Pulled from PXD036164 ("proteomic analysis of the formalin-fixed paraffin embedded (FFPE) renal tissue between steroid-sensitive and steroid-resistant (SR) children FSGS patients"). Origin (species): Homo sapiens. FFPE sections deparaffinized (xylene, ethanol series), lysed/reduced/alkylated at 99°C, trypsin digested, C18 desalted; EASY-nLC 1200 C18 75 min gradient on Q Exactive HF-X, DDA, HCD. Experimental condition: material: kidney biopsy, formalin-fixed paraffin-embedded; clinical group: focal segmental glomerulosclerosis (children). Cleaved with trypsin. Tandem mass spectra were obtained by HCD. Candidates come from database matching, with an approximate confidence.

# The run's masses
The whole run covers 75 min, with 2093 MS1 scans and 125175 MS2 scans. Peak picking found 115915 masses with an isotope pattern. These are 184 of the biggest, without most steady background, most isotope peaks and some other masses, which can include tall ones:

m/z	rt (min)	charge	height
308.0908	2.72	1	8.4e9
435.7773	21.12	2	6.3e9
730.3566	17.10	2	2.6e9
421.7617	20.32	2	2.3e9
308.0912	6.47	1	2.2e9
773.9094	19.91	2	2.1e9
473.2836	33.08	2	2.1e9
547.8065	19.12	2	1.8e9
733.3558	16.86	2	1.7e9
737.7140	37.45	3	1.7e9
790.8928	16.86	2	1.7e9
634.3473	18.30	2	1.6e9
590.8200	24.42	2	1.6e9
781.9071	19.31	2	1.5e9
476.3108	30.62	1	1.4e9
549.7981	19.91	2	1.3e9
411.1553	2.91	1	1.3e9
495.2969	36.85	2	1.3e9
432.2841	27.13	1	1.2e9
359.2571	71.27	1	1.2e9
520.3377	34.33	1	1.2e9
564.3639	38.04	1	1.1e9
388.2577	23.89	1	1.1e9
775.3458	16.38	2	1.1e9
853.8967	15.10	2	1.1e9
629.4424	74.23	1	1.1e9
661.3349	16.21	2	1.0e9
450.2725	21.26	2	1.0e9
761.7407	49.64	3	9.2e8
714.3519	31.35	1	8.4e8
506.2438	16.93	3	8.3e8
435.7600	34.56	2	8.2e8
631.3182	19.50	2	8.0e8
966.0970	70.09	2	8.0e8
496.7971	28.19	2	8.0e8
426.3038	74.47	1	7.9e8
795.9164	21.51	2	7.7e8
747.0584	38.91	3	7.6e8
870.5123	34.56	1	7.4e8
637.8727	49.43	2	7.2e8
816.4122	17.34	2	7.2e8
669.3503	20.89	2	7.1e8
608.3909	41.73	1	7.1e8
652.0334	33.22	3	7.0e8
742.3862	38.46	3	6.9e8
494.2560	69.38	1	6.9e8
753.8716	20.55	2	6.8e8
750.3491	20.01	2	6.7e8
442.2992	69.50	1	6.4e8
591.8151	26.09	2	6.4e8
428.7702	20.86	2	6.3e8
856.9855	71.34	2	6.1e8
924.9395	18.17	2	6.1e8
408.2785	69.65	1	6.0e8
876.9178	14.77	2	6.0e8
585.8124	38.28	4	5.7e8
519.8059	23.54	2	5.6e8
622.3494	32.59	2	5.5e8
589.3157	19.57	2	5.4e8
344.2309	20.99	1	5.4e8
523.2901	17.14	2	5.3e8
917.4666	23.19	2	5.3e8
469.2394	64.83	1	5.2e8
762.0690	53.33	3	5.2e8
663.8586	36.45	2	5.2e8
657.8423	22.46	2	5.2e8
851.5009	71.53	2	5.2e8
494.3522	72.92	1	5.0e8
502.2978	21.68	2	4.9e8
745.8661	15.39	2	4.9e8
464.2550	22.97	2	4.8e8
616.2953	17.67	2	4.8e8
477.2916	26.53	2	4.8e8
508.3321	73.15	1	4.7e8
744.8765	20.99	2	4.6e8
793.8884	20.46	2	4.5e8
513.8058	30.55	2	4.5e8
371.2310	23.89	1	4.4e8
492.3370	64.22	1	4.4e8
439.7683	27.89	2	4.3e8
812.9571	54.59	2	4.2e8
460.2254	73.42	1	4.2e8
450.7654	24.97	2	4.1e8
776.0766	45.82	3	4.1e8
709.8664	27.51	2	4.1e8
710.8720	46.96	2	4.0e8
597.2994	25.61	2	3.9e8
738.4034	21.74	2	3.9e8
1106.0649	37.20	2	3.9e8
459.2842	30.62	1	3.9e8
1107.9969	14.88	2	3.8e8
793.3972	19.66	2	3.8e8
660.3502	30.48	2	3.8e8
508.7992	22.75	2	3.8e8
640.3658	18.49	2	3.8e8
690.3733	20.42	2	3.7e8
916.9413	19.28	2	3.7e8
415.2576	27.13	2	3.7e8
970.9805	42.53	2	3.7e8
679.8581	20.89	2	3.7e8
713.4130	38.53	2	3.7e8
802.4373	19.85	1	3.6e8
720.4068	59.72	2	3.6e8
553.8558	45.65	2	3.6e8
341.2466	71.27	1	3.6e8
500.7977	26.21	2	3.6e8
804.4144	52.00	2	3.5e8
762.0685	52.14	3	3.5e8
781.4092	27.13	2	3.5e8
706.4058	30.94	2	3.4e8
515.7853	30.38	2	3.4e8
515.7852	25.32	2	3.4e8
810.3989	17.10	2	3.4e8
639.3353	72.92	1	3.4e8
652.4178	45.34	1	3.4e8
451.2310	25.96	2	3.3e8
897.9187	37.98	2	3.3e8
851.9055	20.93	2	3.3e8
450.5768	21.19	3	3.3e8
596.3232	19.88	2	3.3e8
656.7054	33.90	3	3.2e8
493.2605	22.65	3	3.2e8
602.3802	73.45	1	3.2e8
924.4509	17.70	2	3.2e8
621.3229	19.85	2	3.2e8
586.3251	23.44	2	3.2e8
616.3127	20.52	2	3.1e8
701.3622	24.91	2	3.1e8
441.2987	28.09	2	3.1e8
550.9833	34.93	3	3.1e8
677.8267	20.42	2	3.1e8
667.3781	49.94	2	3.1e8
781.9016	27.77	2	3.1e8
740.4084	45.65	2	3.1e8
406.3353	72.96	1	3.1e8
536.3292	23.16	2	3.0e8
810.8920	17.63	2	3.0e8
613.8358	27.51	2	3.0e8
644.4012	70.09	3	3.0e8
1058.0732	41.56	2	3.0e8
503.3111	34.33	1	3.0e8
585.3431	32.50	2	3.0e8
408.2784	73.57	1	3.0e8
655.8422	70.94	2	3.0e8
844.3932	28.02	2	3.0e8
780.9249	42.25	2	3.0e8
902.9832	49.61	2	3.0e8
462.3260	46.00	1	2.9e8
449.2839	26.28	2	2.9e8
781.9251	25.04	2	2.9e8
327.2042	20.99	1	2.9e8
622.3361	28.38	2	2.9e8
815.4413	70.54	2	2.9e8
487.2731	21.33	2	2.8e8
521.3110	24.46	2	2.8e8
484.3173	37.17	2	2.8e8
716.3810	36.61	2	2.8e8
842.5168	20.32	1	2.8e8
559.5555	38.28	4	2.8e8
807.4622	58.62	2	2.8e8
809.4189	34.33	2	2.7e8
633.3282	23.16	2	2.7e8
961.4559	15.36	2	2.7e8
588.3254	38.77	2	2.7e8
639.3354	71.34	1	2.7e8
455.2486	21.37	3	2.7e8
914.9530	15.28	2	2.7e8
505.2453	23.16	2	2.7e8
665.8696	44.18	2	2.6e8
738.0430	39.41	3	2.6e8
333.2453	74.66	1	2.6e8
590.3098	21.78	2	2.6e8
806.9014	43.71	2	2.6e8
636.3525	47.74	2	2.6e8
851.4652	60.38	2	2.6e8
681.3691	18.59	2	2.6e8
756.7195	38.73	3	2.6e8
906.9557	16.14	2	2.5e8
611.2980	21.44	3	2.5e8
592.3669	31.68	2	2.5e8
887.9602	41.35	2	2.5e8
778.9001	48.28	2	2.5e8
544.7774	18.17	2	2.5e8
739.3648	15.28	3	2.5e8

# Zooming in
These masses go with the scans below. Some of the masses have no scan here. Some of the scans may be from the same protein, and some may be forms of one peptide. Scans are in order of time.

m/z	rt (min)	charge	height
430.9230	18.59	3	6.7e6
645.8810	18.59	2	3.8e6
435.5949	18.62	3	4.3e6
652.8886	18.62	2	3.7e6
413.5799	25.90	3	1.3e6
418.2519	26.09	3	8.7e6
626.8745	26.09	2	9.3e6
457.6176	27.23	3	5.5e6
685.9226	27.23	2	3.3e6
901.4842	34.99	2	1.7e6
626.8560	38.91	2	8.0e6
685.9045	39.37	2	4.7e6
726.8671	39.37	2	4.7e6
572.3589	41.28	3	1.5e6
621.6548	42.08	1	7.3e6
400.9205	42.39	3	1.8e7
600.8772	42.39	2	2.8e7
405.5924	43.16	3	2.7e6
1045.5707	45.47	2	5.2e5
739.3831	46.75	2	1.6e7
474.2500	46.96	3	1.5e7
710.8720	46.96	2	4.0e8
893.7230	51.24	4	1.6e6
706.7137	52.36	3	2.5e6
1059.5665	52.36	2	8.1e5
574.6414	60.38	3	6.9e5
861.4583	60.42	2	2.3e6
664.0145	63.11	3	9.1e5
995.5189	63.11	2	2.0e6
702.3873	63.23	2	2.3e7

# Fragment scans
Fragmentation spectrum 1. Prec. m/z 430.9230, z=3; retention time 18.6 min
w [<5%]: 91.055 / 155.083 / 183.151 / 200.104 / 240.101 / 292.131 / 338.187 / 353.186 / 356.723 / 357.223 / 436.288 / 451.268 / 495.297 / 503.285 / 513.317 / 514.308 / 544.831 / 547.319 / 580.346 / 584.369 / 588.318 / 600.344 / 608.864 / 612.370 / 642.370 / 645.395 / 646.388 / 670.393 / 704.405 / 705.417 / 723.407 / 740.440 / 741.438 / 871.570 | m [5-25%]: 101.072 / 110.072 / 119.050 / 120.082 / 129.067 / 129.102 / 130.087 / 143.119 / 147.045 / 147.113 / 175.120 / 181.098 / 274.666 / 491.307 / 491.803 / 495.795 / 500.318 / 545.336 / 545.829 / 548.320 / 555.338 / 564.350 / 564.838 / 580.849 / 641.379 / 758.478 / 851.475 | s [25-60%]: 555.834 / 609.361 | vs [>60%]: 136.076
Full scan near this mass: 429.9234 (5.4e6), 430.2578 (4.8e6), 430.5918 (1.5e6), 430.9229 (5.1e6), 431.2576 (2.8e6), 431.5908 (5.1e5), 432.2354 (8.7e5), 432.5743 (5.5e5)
Peaks accounted for:
147.113: y1+ +K
503.285: y4+ +ENL
645.395: y5+ +K[+14.0157]
758.478: y6+ +I
871.570: y7+ +L
436.288: y7++
500.318: y8++ +Q
564.350: y9++ +Q
292.131: b2+ +YQ
129.102: y1-H2O+
130.087: y1-NH3+
357.223: y3-NH3+
491.307: y8-H2O++
491.803: y8-NH3++
555.338: y9-H2O++
555.834: y9-NH3++
101.072: imm. Q
136.076: imm. Y
Leading candidate: YQQLIK[+14.0157]ENLK (0.85) / other (0.15)

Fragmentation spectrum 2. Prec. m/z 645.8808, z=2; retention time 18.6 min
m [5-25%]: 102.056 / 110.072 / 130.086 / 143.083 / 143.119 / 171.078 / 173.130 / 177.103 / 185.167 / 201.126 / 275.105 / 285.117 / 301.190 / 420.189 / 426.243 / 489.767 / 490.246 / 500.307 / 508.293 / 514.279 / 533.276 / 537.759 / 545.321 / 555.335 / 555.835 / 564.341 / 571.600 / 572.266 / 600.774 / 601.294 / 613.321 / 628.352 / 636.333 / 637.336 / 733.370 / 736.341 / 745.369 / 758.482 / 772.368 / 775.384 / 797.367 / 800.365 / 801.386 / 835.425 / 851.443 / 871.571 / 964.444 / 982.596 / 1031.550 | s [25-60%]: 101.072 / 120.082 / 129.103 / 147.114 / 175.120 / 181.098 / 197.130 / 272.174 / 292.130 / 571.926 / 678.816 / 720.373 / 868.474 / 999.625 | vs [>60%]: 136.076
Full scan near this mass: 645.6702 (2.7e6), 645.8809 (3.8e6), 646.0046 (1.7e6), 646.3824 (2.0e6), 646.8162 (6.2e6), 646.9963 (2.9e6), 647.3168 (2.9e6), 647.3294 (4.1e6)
Same neutral mass as scan 1, at another charge and at about the same time. Recurring here: that scan's b2+, y1+, y6+, y7+ and y9++.
Peaks accounted for:
147.114: y1+ +K
758.482: y6+
871.571: y7+ +L
999.625: y8+ +Q
564.341: y9++ +Q
292.130: b2+ +YQ
420.189: b3+ +Q
533.276: b4+ +L
1031.550: b8+
129.103: y1-H2O+
130.086: y1-NH3+
982.596: y8-NH3+
555.335: y9-H2O++
555.835: y9-NH3++
275.105: b2-NH3+
628.352: b5-H2O+
101.072: imm. Q
102.056: imm. E
136.076: imm. Y
Leading candidate: YQQLIK[+14.0157]ENLK (0.65) / YQQLIKE[+14.0157]NLK (0.25) / other (0.10)

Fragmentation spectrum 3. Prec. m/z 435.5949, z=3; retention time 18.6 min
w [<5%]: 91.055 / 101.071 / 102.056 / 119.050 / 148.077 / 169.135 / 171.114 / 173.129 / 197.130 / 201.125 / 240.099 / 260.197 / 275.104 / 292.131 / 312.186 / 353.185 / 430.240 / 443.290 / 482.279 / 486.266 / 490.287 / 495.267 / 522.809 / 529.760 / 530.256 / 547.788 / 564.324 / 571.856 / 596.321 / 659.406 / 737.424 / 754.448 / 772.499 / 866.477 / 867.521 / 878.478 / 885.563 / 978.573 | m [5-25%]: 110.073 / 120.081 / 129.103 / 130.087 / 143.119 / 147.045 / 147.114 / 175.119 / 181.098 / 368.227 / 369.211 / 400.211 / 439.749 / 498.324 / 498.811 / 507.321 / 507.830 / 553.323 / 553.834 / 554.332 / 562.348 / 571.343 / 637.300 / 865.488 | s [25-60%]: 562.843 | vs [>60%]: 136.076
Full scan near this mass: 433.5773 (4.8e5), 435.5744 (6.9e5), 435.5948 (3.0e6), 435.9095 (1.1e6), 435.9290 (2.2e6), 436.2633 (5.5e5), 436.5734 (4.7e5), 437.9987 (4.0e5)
Against scan 1, the neutral mass is about 14.02 Da heavier. Recurring here: scan 1's b2+ and y1+. Shifted by that mass, divided by the ion's charge: that scan's y5+ to 659.406, y6+ to 772.499, y7++ to 443.290, y8++ to 507.321.
Peaks accounted for:
147.114: y1+ +K
260.197: y2+ +L
659.406: y5+ +K[+28.0313]EN
772.499: y6+ +I
885.563: y7+ +L
443.290: y7++
507.321: y8++ +Q
571.343: y9++ +Q
292.131: b2+ +YQ
129.103: y1-H2O+
130.087: y1-NH3+
498.324: y8-H2O++
498.811: y8-NH3++
562.348: y9-H2O++
562.843: y9-NH3++
275.104: b2-NH3+
101.071: imm. Q
102.056: imm. E
136.076: imm. Y
Leading candidate: YQQLIK[+28.0313]ENLK (0.85) / other (0.15)

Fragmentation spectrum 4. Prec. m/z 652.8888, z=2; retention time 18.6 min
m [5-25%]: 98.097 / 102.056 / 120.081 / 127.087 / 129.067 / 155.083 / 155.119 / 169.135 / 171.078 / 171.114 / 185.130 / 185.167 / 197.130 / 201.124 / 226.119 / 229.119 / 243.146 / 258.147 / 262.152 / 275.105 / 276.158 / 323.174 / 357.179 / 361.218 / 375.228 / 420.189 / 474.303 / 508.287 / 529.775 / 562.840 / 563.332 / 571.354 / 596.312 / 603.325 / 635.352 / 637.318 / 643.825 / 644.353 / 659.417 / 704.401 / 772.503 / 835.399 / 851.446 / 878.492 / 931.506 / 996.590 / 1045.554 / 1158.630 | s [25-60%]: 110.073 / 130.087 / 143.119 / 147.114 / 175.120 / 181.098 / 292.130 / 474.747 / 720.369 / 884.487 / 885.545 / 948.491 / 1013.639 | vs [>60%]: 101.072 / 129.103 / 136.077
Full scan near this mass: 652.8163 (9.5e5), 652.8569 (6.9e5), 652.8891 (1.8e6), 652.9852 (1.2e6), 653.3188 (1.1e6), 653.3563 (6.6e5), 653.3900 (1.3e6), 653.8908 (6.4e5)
Same neutral mass as scan 3, at another charge and at about the same time. Recurring here: that scan's b2+, y1+, y5+, y6+ and y9++.
Peaks accounted for:
147.114: y1+ +K
659.417: y5+
772.503: y6+ +I
1013.639: y8+ +QL
571.354: y9++ +Q
292.130: b2+ +YQ
420.189: b3+ +Q
129.103: y1-H2O+
130.087: y1-NH3+
562.840: y9-NH3++
275.105: b2-NH3+
357.179: int ENL
101.072: imm. Q
102.056: imm. E
136.077: imm. Y
Leading candidate: YQQLIK[+28.0313]ENLK (0.85) / other (0.15)

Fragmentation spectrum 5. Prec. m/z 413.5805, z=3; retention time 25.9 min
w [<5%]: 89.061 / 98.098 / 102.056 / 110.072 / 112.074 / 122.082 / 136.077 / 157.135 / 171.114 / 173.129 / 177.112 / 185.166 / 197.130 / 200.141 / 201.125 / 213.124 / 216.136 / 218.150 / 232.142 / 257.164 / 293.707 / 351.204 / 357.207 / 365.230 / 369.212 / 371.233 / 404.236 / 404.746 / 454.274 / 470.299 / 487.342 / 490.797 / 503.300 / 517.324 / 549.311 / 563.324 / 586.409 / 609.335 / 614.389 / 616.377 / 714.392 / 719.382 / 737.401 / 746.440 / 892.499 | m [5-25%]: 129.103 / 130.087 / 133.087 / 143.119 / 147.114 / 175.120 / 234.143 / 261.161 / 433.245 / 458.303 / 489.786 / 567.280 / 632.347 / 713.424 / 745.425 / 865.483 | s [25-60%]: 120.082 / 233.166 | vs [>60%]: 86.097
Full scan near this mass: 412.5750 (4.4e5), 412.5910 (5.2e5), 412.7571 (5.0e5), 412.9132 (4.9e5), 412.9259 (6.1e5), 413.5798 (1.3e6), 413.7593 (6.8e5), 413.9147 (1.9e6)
Peaks accounted for:
147.114: y1+ +K
234.143: y2+ +S
609.335: y5+ +FVE
865.483: y8+ +GGK[+14.0157]
433.245: y8++
489.786: y9++ +I
563.324: y10++ +F
261.161: b2+ +LF
503.300: b9++
129.103: y1-H2O+
130.087: y1-NH3+
216.136: y2-H2O+
233.166: a2+
143.119: int IG-CO
171.114: int IG
200.141: int GK[+14.0157]
257.164: int GGK[+14.0157]
86.097: imm. L/I
102.056: imm. E
120.082: imm. F
Leading candidate: LFIGGK[+14.0157]FVESK (0.70) / LFIGGKFVE[+14.0157]SK (0.05) / other (0.25)

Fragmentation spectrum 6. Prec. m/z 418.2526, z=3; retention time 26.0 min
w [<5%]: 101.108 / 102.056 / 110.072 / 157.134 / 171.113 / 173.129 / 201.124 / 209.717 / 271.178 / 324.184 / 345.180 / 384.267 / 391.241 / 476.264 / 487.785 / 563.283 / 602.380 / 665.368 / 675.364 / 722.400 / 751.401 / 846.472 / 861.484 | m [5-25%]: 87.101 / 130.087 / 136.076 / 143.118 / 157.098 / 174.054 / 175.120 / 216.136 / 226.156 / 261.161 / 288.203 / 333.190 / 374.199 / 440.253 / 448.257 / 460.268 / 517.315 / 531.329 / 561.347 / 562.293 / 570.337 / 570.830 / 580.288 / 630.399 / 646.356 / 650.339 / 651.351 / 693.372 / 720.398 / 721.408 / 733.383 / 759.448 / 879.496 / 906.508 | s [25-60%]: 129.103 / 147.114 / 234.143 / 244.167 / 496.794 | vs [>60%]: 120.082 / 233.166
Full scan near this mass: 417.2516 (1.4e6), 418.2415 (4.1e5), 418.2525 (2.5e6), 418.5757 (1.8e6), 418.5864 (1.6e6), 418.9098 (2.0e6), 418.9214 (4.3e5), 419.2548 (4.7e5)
Peaks accounted for:
147.114: y1+ +K
234.143: y2+ +S
879.496: y8+
440.253: y8++
496.794: y9++ +I
261.161: b2+ +LF
630.399: b6+
129.103: y1-H2O+
130.087: y1-NH3+
216.136: y2-H2O+
861.484: y8-H2O+
487.785: y9-H2O++
233.166: a2+
143.118: int IG-CO
171.113: int IG
101.108: imm. K
120.082: imm. F
Leading candidate: LFIGGK[+14.0157]FVE[+14.0157]SK (0.75) / other (0.25)

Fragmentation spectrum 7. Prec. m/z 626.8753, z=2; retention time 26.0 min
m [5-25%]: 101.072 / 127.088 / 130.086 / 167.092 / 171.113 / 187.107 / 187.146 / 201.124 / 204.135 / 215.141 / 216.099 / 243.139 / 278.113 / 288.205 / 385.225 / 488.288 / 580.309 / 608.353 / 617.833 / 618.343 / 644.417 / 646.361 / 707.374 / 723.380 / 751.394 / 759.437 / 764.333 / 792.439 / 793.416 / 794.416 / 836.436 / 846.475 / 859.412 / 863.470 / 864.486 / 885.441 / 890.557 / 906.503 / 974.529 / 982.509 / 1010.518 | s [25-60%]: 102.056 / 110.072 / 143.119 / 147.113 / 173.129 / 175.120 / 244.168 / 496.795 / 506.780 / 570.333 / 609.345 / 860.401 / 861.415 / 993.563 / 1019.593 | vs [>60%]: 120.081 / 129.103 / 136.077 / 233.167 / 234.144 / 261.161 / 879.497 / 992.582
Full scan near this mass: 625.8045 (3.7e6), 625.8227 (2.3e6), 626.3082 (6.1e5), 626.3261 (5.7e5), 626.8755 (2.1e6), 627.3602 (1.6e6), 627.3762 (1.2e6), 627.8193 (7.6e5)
Peaks accounted for:
147.113: y1+ +K
234.144: y2+ +S
879.497: y8+
992.582: y9+ +I
496.795: y9++
570.333: y10++ +F
261.161: b2+ +LF
488.288: b5+ +IGG
644.417: b6+ +K[+28.0313]
890.557: b8+ +FV
1019.593: b9+ +E
129.103: y1-H2O+
130.086: y1-NH3+
233.167: a2+
102.056: imm. E
120.081: imm. F
Leading candidate: LFIGGK[+28.0313]FVESK (0.85) / other (0.15)

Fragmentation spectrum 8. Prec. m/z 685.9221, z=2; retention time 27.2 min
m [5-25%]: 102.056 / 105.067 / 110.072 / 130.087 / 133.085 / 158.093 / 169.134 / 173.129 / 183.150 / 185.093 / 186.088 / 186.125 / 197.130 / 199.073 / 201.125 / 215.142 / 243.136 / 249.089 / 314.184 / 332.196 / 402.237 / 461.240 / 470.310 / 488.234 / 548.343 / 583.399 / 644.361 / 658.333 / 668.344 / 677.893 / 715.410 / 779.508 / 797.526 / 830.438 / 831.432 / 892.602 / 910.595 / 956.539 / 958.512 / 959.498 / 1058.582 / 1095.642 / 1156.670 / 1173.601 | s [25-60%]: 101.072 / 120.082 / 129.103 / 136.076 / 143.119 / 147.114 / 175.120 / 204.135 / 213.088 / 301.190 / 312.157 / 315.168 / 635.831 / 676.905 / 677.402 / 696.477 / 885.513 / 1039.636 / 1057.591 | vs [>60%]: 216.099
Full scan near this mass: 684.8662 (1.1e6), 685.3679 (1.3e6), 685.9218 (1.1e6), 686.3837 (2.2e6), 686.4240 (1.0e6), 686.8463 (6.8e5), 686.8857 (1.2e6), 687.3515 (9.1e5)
Peaks accounted for:
147.114: y1+ +K
204.135: y2+ +G
332.196: y3+ +Q
461.240: y4+ +E
243.136: b2+ +EI
470.310: b4+ +AK[+28.0313]
696.477: b6+ +LI
797.526: b7+ +T
910.595: b8+ +L
1039.636: b9+ +E
129.103: y1-H2O+
130.087: y1-NH3+
186.125: y2-H2O+
314.184: y3-H2O+
315.168: y3-NH3+
658.333: y6-NH3+
779.508: b7-H2O+
892.602: b8-H2O+
102.056: a1+
215.142: a2+
676.905: p-H2O++
677.402: p-NH3++
101.072: imm. Q
Leading candidate: EIAK[+28.0313]LITLEQGK (0.85) / other (0.15)

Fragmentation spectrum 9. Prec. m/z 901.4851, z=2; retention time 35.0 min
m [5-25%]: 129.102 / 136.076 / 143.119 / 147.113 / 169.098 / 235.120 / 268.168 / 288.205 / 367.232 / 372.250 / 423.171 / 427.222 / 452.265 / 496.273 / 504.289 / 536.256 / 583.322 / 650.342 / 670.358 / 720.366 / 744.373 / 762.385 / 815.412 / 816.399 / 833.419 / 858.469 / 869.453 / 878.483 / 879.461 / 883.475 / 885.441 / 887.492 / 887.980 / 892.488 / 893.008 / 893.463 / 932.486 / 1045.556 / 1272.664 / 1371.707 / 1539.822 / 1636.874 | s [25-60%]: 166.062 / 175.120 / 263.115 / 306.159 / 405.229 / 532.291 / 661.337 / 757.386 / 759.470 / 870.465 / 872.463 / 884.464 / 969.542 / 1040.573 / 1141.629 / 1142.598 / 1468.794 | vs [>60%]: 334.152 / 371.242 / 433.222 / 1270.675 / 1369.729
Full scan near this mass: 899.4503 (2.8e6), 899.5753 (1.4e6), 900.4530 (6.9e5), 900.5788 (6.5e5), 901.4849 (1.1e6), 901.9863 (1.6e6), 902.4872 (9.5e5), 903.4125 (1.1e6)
Peaks accounted for:
175.120: y1+ +R
371.242: y3+ +PV
583.322: y5+ +PD
670.358: y6+ +S
757.386: y7+ +S
870.465: y8+ +I
969.542: y9+ +V
1040.573: y10+ +A
1141.629: y11+ +T
1270.675: y12+ +E
1369.729: y13+ +V
1468.794: y14+ +V
1539.822: y15+ +A
1636.874: y16+ +P
166.062: b1+ +[+27.9949]-H
263.115: b2+ +P
334.152: b3+ +A
433.222: b4+ +V
532.291: b5+ +V
661.337: b6+ +E
762.385: b7+ +T
833.419: b8+ +A
932.486: b9+ +V
1045.556: b10+ +I
427.222: y8-NH3++
744.373: b7-H2O+
815.412: b8-H2O+
235.120: a2+
306.159: a3+
405.229: a4+
892.488: p-H2O++
169.098: int PA
268.168: int PAV
Leading candidate: [+27.9949]-HPAVVETAVISSPDPVR (0.85) / other (0.15)

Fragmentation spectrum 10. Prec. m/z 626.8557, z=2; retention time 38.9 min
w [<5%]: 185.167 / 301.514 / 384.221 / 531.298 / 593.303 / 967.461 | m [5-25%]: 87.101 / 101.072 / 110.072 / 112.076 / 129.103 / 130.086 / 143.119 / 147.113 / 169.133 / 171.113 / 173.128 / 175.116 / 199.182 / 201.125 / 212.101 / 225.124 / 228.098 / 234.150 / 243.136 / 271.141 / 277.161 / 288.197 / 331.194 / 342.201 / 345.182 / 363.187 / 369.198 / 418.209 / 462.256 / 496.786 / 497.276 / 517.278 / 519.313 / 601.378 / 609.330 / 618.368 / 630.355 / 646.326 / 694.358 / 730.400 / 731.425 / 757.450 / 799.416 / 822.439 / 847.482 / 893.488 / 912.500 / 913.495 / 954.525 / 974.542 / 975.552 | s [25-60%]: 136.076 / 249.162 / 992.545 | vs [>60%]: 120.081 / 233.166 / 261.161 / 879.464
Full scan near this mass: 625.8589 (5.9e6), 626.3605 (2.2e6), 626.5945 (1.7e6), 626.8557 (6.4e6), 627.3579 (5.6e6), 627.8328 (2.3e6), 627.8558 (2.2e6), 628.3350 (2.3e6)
Peaks accounted for:
147.113: y1+ +K
363.187: y3+ +ES
462.256: y4+ +V
609.330: y5+ +F
822.439: y7+ +GK[+27.9949]
879.464: y8+ +G
992.545: y9+ +I
261.161: b2+ +LF
129.103: y1-H2O+
130.086: y1-NH3+
345.182: y3-H2O+
974.542: y9-H2O+
233.166: a2+
143.119: int IG-CO
171.113: int IG
271.141: int GGK[+27.9949]
418.209: int GGK[+27.9949]F
120.081: imm. F
Leading candidate: LFIGGK[+27.9949]FVESK (0.90)

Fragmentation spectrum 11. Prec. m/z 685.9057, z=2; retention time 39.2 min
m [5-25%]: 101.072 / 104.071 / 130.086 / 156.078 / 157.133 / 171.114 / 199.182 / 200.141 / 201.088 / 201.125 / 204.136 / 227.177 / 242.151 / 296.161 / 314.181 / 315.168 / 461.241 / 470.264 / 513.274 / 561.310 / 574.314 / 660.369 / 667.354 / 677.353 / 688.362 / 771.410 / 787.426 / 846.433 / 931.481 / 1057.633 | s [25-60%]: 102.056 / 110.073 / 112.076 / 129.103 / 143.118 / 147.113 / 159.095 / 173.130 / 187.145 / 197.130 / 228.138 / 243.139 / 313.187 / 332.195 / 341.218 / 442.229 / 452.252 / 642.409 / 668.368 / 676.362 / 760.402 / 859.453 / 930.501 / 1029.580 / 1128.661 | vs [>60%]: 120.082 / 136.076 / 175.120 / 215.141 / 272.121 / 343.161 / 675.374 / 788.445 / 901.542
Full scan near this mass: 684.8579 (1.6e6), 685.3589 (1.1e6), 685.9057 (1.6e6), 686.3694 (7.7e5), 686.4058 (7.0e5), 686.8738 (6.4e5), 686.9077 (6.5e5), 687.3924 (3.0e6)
Same precursor as scan 8, but 12 min later. A modification may sit on another residue here, which would move the fragments between the two sites. The peaks in common include scan 8's b2+, y1+, y2+, y3+ and y4+.
Peaks accounted for:
147.113: y1+ +K
204.136: y2+ +G
332.195: y3+ +Q
461.241: y4+ +E
574.314: y5+ +L
675.374: y6+ +T
788.445: y7+ +I
901.542: y8+ +L
1057.633: y9+ +K[+27.9949]
1128.661: y10+ +A
243.139: b2+ +EI
470.264: b4+ +AK[+27.9949]
129.103: y1-H2O+
130.086: y1-NH3+
315.168: y3-NH3+
296.161: b3-H2O+
452.252: b4-H2O+
102.056: a1+
215.141: a2+
341.218: int IAK[+27.9949]
101.072: imm. Q
Leading candidate: EIAK[+27.9949]LITLEQGK (0.90)

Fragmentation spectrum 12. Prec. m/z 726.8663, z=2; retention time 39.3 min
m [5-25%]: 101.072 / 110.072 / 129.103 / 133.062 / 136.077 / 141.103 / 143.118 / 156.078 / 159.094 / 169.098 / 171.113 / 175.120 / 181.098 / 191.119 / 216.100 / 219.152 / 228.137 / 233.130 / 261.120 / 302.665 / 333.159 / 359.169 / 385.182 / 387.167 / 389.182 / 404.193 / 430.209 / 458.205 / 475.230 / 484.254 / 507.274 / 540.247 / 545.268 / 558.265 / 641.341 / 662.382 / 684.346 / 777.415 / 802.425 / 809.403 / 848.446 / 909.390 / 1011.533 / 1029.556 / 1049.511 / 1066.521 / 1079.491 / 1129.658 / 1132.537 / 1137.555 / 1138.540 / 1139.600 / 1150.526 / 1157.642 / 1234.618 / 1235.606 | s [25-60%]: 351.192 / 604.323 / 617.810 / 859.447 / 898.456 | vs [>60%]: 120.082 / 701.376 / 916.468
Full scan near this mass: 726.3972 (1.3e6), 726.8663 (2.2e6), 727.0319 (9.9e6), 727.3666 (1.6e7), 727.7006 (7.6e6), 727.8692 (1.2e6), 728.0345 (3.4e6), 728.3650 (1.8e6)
Peaks accounted for:
175.120: y1+ +R
662.382: y6+
777.415: y7+ +D
848.446: y8+ +A
1066.521: y9+ +W[+31.9898]
1137.555: y10+ +A
1234.618: y11+ +P
617.810: y11++
191.119: a2+
387.167: int PAW[+31.9898]
458.205: int PAW[+31.9898]A
120.082: imm. F
159.094: imm. W
Leading candidate: AFPAW[+31.9898]ADTSVLSR (0.90)

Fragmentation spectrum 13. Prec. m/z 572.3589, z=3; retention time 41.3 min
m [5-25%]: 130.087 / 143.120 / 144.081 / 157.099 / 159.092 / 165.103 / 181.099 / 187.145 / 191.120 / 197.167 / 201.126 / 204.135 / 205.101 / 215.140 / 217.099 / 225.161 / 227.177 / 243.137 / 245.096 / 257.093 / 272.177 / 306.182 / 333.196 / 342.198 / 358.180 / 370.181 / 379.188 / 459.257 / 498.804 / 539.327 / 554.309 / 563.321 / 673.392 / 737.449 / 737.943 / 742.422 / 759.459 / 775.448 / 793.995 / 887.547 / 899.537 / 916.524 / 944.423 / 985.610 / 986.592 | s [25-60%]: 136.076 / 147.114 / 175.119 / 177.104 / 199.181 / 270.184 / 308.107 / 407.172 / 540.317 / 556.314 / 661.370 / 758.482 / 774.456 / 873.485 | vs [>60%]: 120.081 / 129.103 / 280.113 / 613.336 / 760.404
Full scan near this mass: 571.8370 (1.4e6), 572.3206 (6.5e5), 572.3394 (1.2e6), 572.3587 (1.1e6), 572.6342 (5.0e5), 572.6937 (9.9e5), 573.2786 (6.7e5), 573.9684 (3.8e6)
Peaks accounted for:
147.114: y1+ +K
204.135: y2+ +G
758.482: y7+
985.610: y9+ +NL
737.449: y13++
129.103: y1-H2O+
130.087: y1-NH3+
225.161: b2-NH3+
120.081: imm. F
Leading candidate: KIEFVLNLPK[+28.0313]TVTGK (0.35) / other (0.65)

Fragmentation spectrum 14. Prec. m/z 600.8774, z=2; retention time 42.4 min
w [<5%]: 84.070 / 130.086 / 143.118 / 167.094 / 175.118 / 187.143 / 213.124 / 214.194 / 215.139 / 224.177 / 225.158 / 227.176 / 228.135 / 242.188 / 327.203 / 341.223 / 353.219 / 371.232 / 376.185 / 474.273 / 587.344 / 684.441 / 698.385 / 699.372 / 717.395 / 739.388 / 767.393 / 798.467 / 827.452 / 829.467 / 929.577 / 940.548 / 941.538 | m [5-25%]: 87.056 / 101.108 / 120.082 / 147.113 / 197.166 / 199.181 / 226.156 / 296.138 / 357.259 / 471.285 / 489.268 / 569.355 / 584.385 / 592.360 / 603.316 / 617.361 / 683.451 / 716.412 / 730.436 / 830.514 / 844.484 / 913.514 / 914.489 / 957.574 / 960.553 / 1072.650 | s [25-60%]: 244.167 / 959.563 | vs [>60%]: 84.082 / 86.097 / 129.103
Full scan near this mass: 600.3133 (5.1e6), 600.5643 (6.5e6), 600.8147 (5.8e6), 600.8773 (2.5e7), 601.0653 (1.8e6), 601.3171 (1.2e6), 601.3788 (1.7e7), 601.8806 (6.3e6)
Peaks accounted for:
147.113: y1+ +K
244.167: y2+ +P
471.285: y4+ +NL
584.385: y5+ +L
683.451: y6+ +V
830.514: y7+ +F
959.563: y8+ +E
1072.650: y9+ +I
242.188: b2+ +KI
371.232: b3+ +E
617.361: b5+ +FV
730.436: b6+ +L
844.484: b7+ +N
957.574: b8+ +L
129.103: y1-H2O+
130.086: y1-NH3+
226.156: y2-H2O+
941.538: y8-H2O+
224.177: b2-H2O+
225.158: b2-NH3+
353.219: b3-H2O+
827.452: b7-NH3+
940.548: b8-NH3+
101.108: a1+
214.194: a2+
592.360: p-NH3++
228.135: int LN
327.203: int VLN
341.223: int LNL
474.273: int FVLN
84.082: imm. K-NH3
86.097: imm. L/I
87.056: imm. N
120.082: imm. F
Leading candidate: KIEFVLNLPK (0.99)

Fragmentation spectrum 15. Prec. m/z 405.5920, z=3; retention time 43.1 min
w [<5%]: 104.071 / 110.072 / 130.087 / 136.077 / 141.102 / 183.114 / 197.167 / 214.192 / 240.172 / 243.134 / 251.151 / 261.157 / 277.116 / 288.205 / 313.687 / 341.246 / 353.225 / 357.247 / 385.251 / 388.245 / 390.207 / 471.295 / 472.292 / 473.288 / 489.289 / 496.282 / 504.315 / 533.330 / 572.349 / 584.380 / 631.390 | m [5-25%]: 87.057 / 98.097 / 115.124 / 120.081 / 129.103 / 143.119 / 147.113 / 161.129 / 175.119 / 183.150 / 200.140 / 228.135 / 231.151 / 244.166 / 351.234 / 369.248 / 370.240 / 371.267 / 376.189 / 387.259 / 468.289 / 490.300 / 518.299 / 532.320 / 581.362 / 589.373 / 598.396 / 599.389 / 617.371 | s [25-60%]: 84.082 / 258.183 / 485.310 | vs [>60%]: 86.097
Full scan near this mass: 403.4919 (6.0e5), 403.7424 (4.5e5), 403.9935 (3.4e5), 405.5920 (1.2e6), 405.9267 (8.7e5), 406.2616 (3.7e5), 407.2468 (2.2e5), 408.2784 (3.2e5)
Relative to scan 14, this peptide measures about 14.01 Da heavier. Recurring here: scan 14's b5+. Moved by the same mass: scan 14's y1+ to 161.129, y2+ to 258.183, y4+ to 485.310, y5+ to 598.396.
Peaks accounted for:
161.129: y1+ +K[+14.0157]
258.183: y2+ +P
371.267: y3+ +L
485.310: y4+ +N
598.396: y5+ +L
518.299: b4+
617.371: b5+ +V
143.119: y1-H2O+
240.172: y2-H2O+
468.289: y4-NH3+
581.362: y5-NH3+
353.225: b3-H2O+
214.192: a2+
589.373: a5+
200.140: int LN-CO
228.135: int LN
243.134: int IE
376.189: int EFV
390.207: int IEF
84.082: imm. K-NH3
86.097: imm. L/I
87.057: imm. N
120.081: imm. F
Leading candidate: KIEFVLNLPK[+14.0157] (0.70) / other (0.30)

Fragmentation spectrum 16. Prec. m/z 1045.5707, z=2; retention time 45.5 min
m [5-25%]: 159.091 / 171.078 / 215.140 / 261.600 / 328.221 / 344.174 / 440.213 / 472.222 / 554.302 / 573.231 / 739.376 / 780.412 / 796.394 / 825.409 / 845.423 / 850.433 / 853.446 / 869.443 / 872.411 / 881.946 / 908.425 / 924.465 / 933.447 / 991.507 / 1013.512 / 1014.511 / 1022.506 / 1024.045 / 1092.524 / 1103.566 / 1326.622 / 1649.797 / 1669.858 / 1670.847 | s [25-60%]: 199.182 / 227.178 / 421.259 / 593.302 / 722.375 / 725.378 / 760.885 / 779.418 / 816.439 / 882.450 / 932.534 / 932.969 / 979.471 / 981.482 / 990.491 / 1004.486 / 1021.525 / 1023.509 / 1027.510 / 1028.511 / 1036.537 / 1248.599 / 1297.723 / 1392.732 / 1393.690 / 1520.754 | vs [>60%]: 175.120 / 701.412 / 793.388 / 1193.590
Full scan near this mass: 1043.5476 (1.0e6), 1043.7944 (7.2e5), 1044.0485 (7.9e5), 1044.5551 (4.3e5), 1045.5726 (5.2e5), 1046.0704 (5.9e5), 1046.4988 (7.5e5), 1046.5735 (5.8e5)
Peaks accounted for:
175.120: y1+ +R
421.259: y3+ +VF
593.302: y5+ +GD
793.388: y7+ +AE
908.425: y8+ +D
1092.524: y10+ +LA
1193.590: y11+ +T
1392.732: y13+ +GK[+14.0157]
1520.754: y14+ +Q
760.885: y14++
1649.797: y15+ +E
825.409: y15++
881.946: y16++ +L
227.178: b2+ +LI
328.221: b3+ +T
1297.723: b12+
1669.858: b16+
199.182: a2+
1036.537: p-H2O++
882.450: y16++ isotope
1670.847: b16+ isotope
Leading candidate: LITLEQGK[+14.0157]TLADAEGDVFR (0.85) / other (0.15)

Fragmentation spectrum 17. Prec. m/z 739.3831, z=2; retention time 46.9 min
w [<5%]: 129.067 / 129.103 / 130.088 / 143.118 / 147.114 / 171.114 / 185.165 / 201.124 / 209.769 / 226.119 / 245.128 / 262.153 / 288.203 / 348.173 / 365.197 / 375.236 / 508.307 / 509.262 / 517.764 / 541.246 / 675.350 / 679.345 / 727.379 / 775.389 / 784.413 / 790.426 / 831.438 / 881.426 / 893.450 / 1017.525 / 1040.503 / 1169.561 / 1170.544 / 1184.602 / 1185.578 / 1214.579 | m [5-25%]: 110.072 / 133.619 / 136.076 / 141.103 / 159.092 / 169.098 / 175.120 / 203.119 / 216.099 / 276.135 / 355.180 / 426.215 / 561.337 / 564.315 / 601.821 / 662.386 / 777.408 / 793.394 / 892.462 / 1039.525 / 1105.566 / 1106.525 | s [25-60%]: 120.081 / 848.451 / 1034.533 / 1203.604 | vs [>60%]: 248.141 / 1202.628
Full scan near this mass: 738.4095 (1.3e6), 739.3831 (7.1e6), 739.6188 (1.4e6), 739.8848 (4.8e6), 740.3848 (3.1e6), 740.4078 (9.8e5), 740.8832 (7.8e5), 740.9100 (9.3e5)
Relative to scan 12, the neutral mass is about 25.03 Da heavier. Shared peaks include scan 12's y1+, y6+, y7+ and y8+.
Peaks accounted for:
175.120: y1+ +R
262.153: y2+ +S
375.236: y3+ +L
561.337: y5+ +SV
662.386: y6+ +T
777.408: y7+ +D
848.451: y8+ +A
1034.533: y9+ +W
517.764: y9++
1105.566: y10+ +A
1202.628: y11+ +P
601.821: y11++
675.350: y12++ +F
129.067: b1+ +[+57.0215]-A
276.135: b2+ +F
245.128: y2-NH3+
509.262: y9-NH3++
1184.602: y11-H2O+
1185.578: y11-NH3+
355.180: b3-H2O+
426.215: b4-H2O+
248.141: a2+
141.103: int PA-CO
169.098: int PA
201.124: int LS
541.246: int PAWAD
120.081: imm. F
159.092: imm. W
Leading candidate: [+57.0215]-AFPAWADTSVLSR (0.70) / other (0.30)

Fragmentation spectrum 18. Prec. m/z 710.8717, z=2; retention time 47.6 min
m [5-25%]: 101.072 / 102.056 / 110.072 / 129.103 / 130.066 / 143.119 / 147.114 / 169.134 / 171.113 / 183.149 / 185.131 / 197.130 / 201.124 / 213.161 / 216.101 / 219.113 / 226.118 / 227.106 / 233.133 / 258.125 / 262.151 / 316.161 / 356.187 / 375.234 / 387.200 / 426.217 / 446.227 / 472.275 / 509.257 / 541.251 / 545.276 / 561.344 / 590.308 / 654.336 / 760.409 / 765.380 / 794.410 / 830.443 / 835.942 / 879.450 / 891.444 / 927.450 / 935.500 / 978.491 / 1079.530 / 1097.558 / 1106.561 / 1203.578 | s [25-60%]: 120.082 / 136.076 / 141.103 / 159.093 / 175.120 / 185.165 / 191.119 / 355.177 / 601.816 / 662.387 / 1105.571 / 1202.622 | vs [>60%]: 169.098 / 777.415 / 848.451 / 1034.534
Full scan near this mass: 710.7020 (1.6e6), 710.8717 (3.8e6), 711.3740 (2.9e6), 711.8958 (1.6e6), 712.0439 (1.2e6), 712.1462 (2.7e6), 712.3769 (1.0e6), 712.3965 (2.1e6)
Compared with scan 12, this peptide measures about 31.99 Da lighter. Recurring here: scan 12's y1+, y6+, y7+ and y8+. Moved by the same mass, divided by the ion's charge: that scan's y9+ to 1034.534, y10+ to 1105.571, y11+ to 1202.622, y11++ to 601.816.
Peaks accounted for:
175.120: y1+ +R
262.151: y2+ +S
375.234: y3+ +L
561.344: y5+ +SV
662.387: y6+ +T
777.415: y7+ +D
848.451: y8+ +A
1034.534: y9+ +W
1105.571: y10+ +A
1202.622: y11+ +P
601.816: y11++
219.113: b2+ +AF
387.200: b4+ +PA
830.443: y8-H2O+
509.257: y9-NH3++
191.119: a2+
141.103: int PA-CO
169.098: int PA
185.165: int VL-CO
201.124: int LS
213.161: int VL
258.125: int AW
355.177: int PAW
426.217: int PAWA
120.082: imm. F
159.093: imm. W
Leading candidate: AFPAWADTSVLSR (0.99)

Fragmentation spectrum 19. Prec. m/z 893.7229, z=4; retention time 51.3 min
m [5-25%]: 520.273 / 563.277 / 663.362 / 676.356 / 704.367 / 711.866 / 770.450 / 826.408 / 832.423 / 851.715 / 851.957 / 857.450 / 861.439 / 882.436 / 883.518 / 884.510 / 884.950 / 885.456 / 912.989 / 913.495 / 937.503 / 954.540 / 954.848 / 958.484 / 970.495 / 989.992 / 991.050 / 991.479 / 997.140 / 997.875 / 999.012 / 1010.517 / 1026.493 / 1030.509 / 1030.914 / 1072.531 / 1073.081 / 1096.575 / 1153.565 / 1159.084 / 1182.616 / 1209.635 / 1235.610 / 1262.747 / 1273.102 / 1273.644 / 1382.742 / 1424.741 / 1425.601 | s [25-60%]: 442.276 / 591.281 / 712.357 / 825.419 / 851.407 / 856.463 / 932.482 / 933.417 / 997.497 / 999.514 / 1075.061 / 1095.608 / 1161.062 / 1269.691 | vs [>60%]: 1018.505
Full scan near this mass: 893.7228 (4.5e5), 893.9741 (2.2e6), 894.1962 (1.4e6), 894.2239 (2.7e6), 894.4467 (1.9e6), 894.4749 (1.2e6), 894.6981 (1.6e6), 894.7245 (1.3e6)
Peaks accounted for:
883.518: y8+
442.276: y8++
1095.608: y10+ +PD
1269.691: y12+ +SS
1382.742: y13+ +I
991.050: y19++
1153.565: y33+++
712.357: b7+
826.408: b8+ +N
1010.517: b10+ +AL
Leading candidate: IGPSEVENALM[+15.9949]EHPAVVETAVISSPDPVRGEVVK (0.90)

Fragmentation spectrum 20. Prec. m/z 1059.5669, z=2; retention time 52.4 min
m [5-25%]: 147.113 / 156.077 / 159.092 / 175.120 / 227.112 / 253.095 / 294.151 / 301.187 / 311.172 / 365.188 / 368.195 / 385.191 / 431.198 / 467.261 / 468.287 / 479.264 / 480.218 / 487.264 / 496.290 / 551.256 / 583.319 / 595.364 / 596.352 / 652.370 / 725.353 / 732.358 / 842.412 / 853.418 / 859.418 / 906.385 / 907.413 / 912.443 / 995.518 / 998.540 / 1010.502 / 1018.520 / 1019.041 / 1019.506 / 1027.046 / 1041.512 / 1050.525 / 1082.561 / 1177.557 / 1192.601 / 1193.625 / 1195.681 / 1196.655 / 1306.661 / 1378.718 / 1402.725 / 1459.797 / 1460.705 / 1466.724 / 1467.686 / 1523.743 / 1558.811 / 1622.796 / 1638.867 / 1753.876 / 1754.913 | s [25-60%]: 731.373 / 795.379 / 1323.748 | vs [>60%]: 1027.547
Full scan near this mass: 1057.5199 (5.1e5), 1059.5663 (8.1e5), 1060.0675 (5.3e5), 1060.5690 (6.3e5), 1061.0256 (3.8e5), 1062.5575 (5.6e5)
Peaks accounted for:
147.113: y1+ +K
294.151: y2+ +M[+15.9949]
365.188: y3+ +A
480.218: y4+ +D
551.256: y5+ +A
795.379: y7+ +PF
1466.724: y13+
1523.743: y14+ +G
1622.796: y15+ +V
995.518: y19++
496.290: b5+
595.364: b6+ +V
652.370: b7+ +G
1195.681: b12+
1323.748: b13+ +Q
301.187: y3-CH4SO+
731.373: y7-CH4SO+
906.385: y8-NH3+
1018.520: y9-H2O+
1019.506: y9-NH3+
725.353: y13-NH3++
479.264: b5-NH3+
311.172: int PNV
368.195: int GPNV
431.198: int PFAD
467.261: int PNVVG
Leading candidate: KGPNVVGPYGLLQPFADAM[+15.9949]K (0.99)

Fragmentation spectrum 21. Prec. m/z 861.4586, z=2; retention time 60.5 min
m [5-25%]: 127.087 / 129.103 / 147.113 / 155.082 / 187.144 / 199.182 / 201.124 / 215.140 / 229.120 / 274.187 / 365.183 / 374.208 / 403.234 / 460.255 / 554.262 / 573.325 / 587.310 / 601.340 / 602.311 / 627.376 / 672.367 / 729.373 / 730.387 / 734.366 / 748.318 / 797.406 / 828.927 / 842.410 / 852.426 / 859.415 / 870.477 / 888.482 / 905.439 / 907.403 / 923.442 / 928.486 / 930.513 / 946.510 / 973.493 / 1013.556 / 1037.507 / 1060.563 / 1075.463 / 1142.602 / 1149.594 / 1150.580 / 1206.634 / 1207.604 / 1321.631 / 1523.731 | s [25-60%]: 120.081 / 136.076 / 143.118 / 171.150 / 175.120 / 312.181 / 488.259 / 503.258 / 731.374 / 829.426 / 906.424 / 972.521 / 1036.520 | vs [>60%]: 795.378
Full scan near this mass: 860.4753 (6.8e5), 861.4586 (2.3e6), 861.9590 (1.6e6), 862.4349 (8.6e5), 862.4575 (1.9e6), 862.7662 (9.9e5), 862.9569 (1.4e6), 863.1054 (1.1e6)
Compared with scan 20, this peptide measures about 396.22 Da lighter. Recurring here: scan 20's y1+, y3+, y7+ and y14+.
Peaks accounted for:
147.113: y1+ +K
365.183: y3+ +AM[+15.9949]
795.378: y7+
923.442: y8+ +Q
1036.520: y9+ +L
1149.594: y10+ +L
1206.634: y11+ +G
1523.731: y14+ +GPY
129.103: y1-H2O+
731.374: y7-CH4SO+
972.521: y9-CH4SO+
171.150: a2+
120.081: imm. F
136.076: imm. Y
Leading candidate: VVGPYGLLQPFADAM[+15.9949]K (0.98)

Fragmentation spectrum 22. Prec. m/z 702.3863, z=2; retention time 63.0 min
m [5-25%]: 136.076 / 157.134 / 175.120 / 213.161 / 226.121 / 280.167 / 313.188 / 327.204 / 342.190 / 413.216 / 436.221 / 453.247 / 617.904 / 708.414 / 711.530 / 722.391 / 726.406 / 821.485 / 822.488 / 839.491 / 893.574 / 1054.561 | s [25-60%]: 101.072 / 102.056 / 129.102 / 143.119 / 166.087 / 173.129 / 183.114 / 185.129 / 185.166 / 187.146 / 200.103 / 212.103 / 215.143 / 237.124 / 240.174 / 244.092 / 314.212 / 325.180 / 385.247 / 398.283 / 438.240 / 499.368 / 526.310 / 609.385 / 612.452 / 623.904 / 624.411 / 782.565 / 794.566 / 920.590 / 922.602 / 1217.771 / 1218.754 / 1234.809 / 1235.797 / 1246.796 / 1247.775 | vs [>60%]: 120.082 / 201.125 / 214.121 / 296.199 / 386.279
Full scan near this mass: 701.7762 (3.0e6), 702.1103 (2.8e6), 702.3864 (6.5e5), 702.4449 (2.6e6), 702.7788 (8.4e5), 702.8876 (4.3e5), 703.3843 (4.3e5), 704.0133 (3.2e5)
Peaks accounted for: no ion series assigned
Leading candidate: unassigned

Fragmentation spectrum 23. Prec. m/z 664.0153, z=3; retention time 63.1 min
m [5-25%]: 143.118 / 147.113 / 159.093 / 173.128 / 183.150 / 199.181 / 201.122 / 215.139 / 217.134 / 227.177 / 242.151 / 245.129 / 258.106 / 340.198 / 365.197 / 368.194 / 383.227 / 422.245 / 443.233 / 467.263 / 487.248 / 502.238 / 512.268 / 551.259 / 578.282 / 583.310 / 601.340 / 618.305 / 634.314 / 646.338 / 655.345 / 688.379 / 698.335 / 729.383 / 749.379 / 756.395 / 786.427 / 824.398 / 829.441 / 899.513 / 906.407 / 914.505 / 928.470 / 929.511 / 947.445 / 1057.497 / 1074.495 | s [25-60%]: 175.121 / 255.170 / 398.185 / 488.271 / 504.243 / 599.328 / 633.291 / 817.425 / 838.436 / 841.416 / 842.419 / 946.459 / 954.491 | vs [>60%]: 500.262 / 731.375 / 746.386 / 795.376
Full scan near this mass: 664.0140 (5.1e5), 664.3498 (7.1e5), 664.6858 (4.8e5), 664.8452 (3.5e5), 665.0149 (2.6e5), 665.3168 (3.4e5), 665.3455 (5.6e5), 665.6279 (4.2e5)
Relative to scan 20, the neutral mass is about 128.10 Da lighter. Recurring here: scan 20's y1+, y5+ and y7+. Moved by the same mass: that scan's b5+ to 368.194 (b4+ here), b6+ to 467.263 (b5+ here).
Peaks accounted for:
147.113: y1+ +K
551.259: y5+
795.376: y7+ +PF
398.185: y7++
368.194: b4+
467.263: b5+ +V
841.416: b9+
954.491: b10+ +L
731.375: y7-CH4SO+
906.407: y8-NH3+
824.398: b9-NH3+
340.198: a4+
842.419: b9+ isotope
Leading candidate: GPNVVGPYGLLQPFADAM[+15.9949]K (0.90)

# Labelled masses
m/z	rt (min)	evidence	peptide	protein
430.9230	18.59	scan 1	YQQLIK[+14.0157]ENLK	ALDH6A1
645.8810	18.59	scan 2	YQQLIK[+14.0157]ENLK (site uncertain)	ALDH6A1
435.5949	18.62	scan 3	YQQLIK[+28.0313]ENLK	ALDH6A1
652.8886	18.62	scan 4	YQQLIK[+28.0313]ENLK	ALDH6A1
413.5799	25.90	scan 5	LFIGGK[+14.0157]FVESK (uncertain)	ALDH6A1, if the peptide is right
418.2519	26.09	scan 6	LFIGGK[+14.0157]FVE[+14.0157]SK (uncertain)	ALDH6A1, if the peptide is right
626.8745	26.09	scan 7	LFIGGK[+28.0313]FVESK	ALDH6A1
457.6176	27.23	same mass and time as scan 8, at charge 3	EIAK[+28.0313]LITLEQGK	ALDH6A1
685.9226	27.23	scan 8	EIAK[+28.0313]LITLEQGK	ALDH6A1
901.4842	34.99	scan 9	[+27.9949]-HPAVVETAVISSPDPVR	ACSM2A (or a close relative)
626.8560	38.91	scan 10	LFIGGK[+27.9949]FVESK	ALDH6A1
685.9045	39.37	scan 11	EIAK[+27.9949]LITLEQGK	ALDH6A1
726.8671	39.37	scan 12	AFPAW[+31.9898]ADTSVLSR	ALDH6A1
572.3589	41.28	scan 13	KIEFVLNLPK[+28.0313]TVTGK (only a guess)	ACSM2A (or a close relative), if the peptide is right
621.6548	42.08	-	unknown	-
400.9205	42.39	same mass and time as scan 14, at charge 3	KIEFVLNLPK	ACSM2A (or a close relative)
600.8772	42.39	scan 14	KIEFVLNLPK	ACSM2A (or a close relative)
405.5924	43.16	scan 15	KIEFVLNLPK[+14.0157] (uncertain)	ACSM2A (or a close relative), if the peptide is right
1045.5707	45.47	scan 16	LITLEQGK[+14.0157]TLADAEGDVFR	ALDH6A1
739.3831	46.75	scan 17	[+57.0215]-AFPAWADTSVLSR (uncertain)	ALDH6A1, if the peptide is right
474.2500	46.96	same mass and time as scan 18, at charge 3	AFPAWADTSVLSR	ALDH6A1
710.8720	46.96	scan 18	AFPAWADTSVLSR	ALDH6A1
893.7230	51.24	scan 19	IGPSEVENALM[+15.9949]EHPAVVETAVISSPDPVRGEVVK	ACSM2A
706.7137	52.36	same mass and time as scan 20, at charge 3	KGPNVVGPYGLLQPFADAM[+15.9949]K	MT-ND1
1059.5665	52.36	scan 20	KGPNVVGPYGLLQPFADAM[+15.9949]K	MT-ND1
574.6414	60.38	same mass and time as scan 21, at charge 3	VVGPYGLLQPFADAM[+15.9949]K	MT-ND1
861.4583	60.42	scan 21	VVGPYGLLQPFADAM[+15.9949]K	MT-ND1
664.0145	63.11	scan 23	GPNVVGPYGLLQPFADAM[+15.9949]K	MT-ND1
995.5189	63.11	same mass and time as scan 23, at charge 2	GPNVVGPYGLLQPFADAM[+15.9949]K	MT-ND1
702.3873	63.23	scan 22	unknown	-

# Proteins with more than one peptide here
- Scans 1, 2, 3, 4, 7, 8, 10, 11, 12, 16 and 18: 5 peptides of Methylmalonate-semialdehyde/malonate-semialdehyde dehydrogenase [acylating], mitochondrial (ALDH6A1, Q02252). These scans cover residues 42-52, 89-101 and 108-140 of its 535 residues. Scans 5, 6 and 17 may belong here too.
- Scans 9, 14 and 19: 3 peptides of Acyl-coenzyme A synthetase ACSM2A, mitochondrial (ACSM2A, Q08AH3). These scans cover residues 473-506 and 543-552 of its 577 residues. 2 of the peptides could also come from a close relative. Scans 13 and 15 may belong here too.
- Scans 20, 21 and 23: 3 peptides of NADH-ubiquinone oxidoreductase chain 1 (MT-ND1, P03886). These scans cover residues 35-54 of its 318 residues.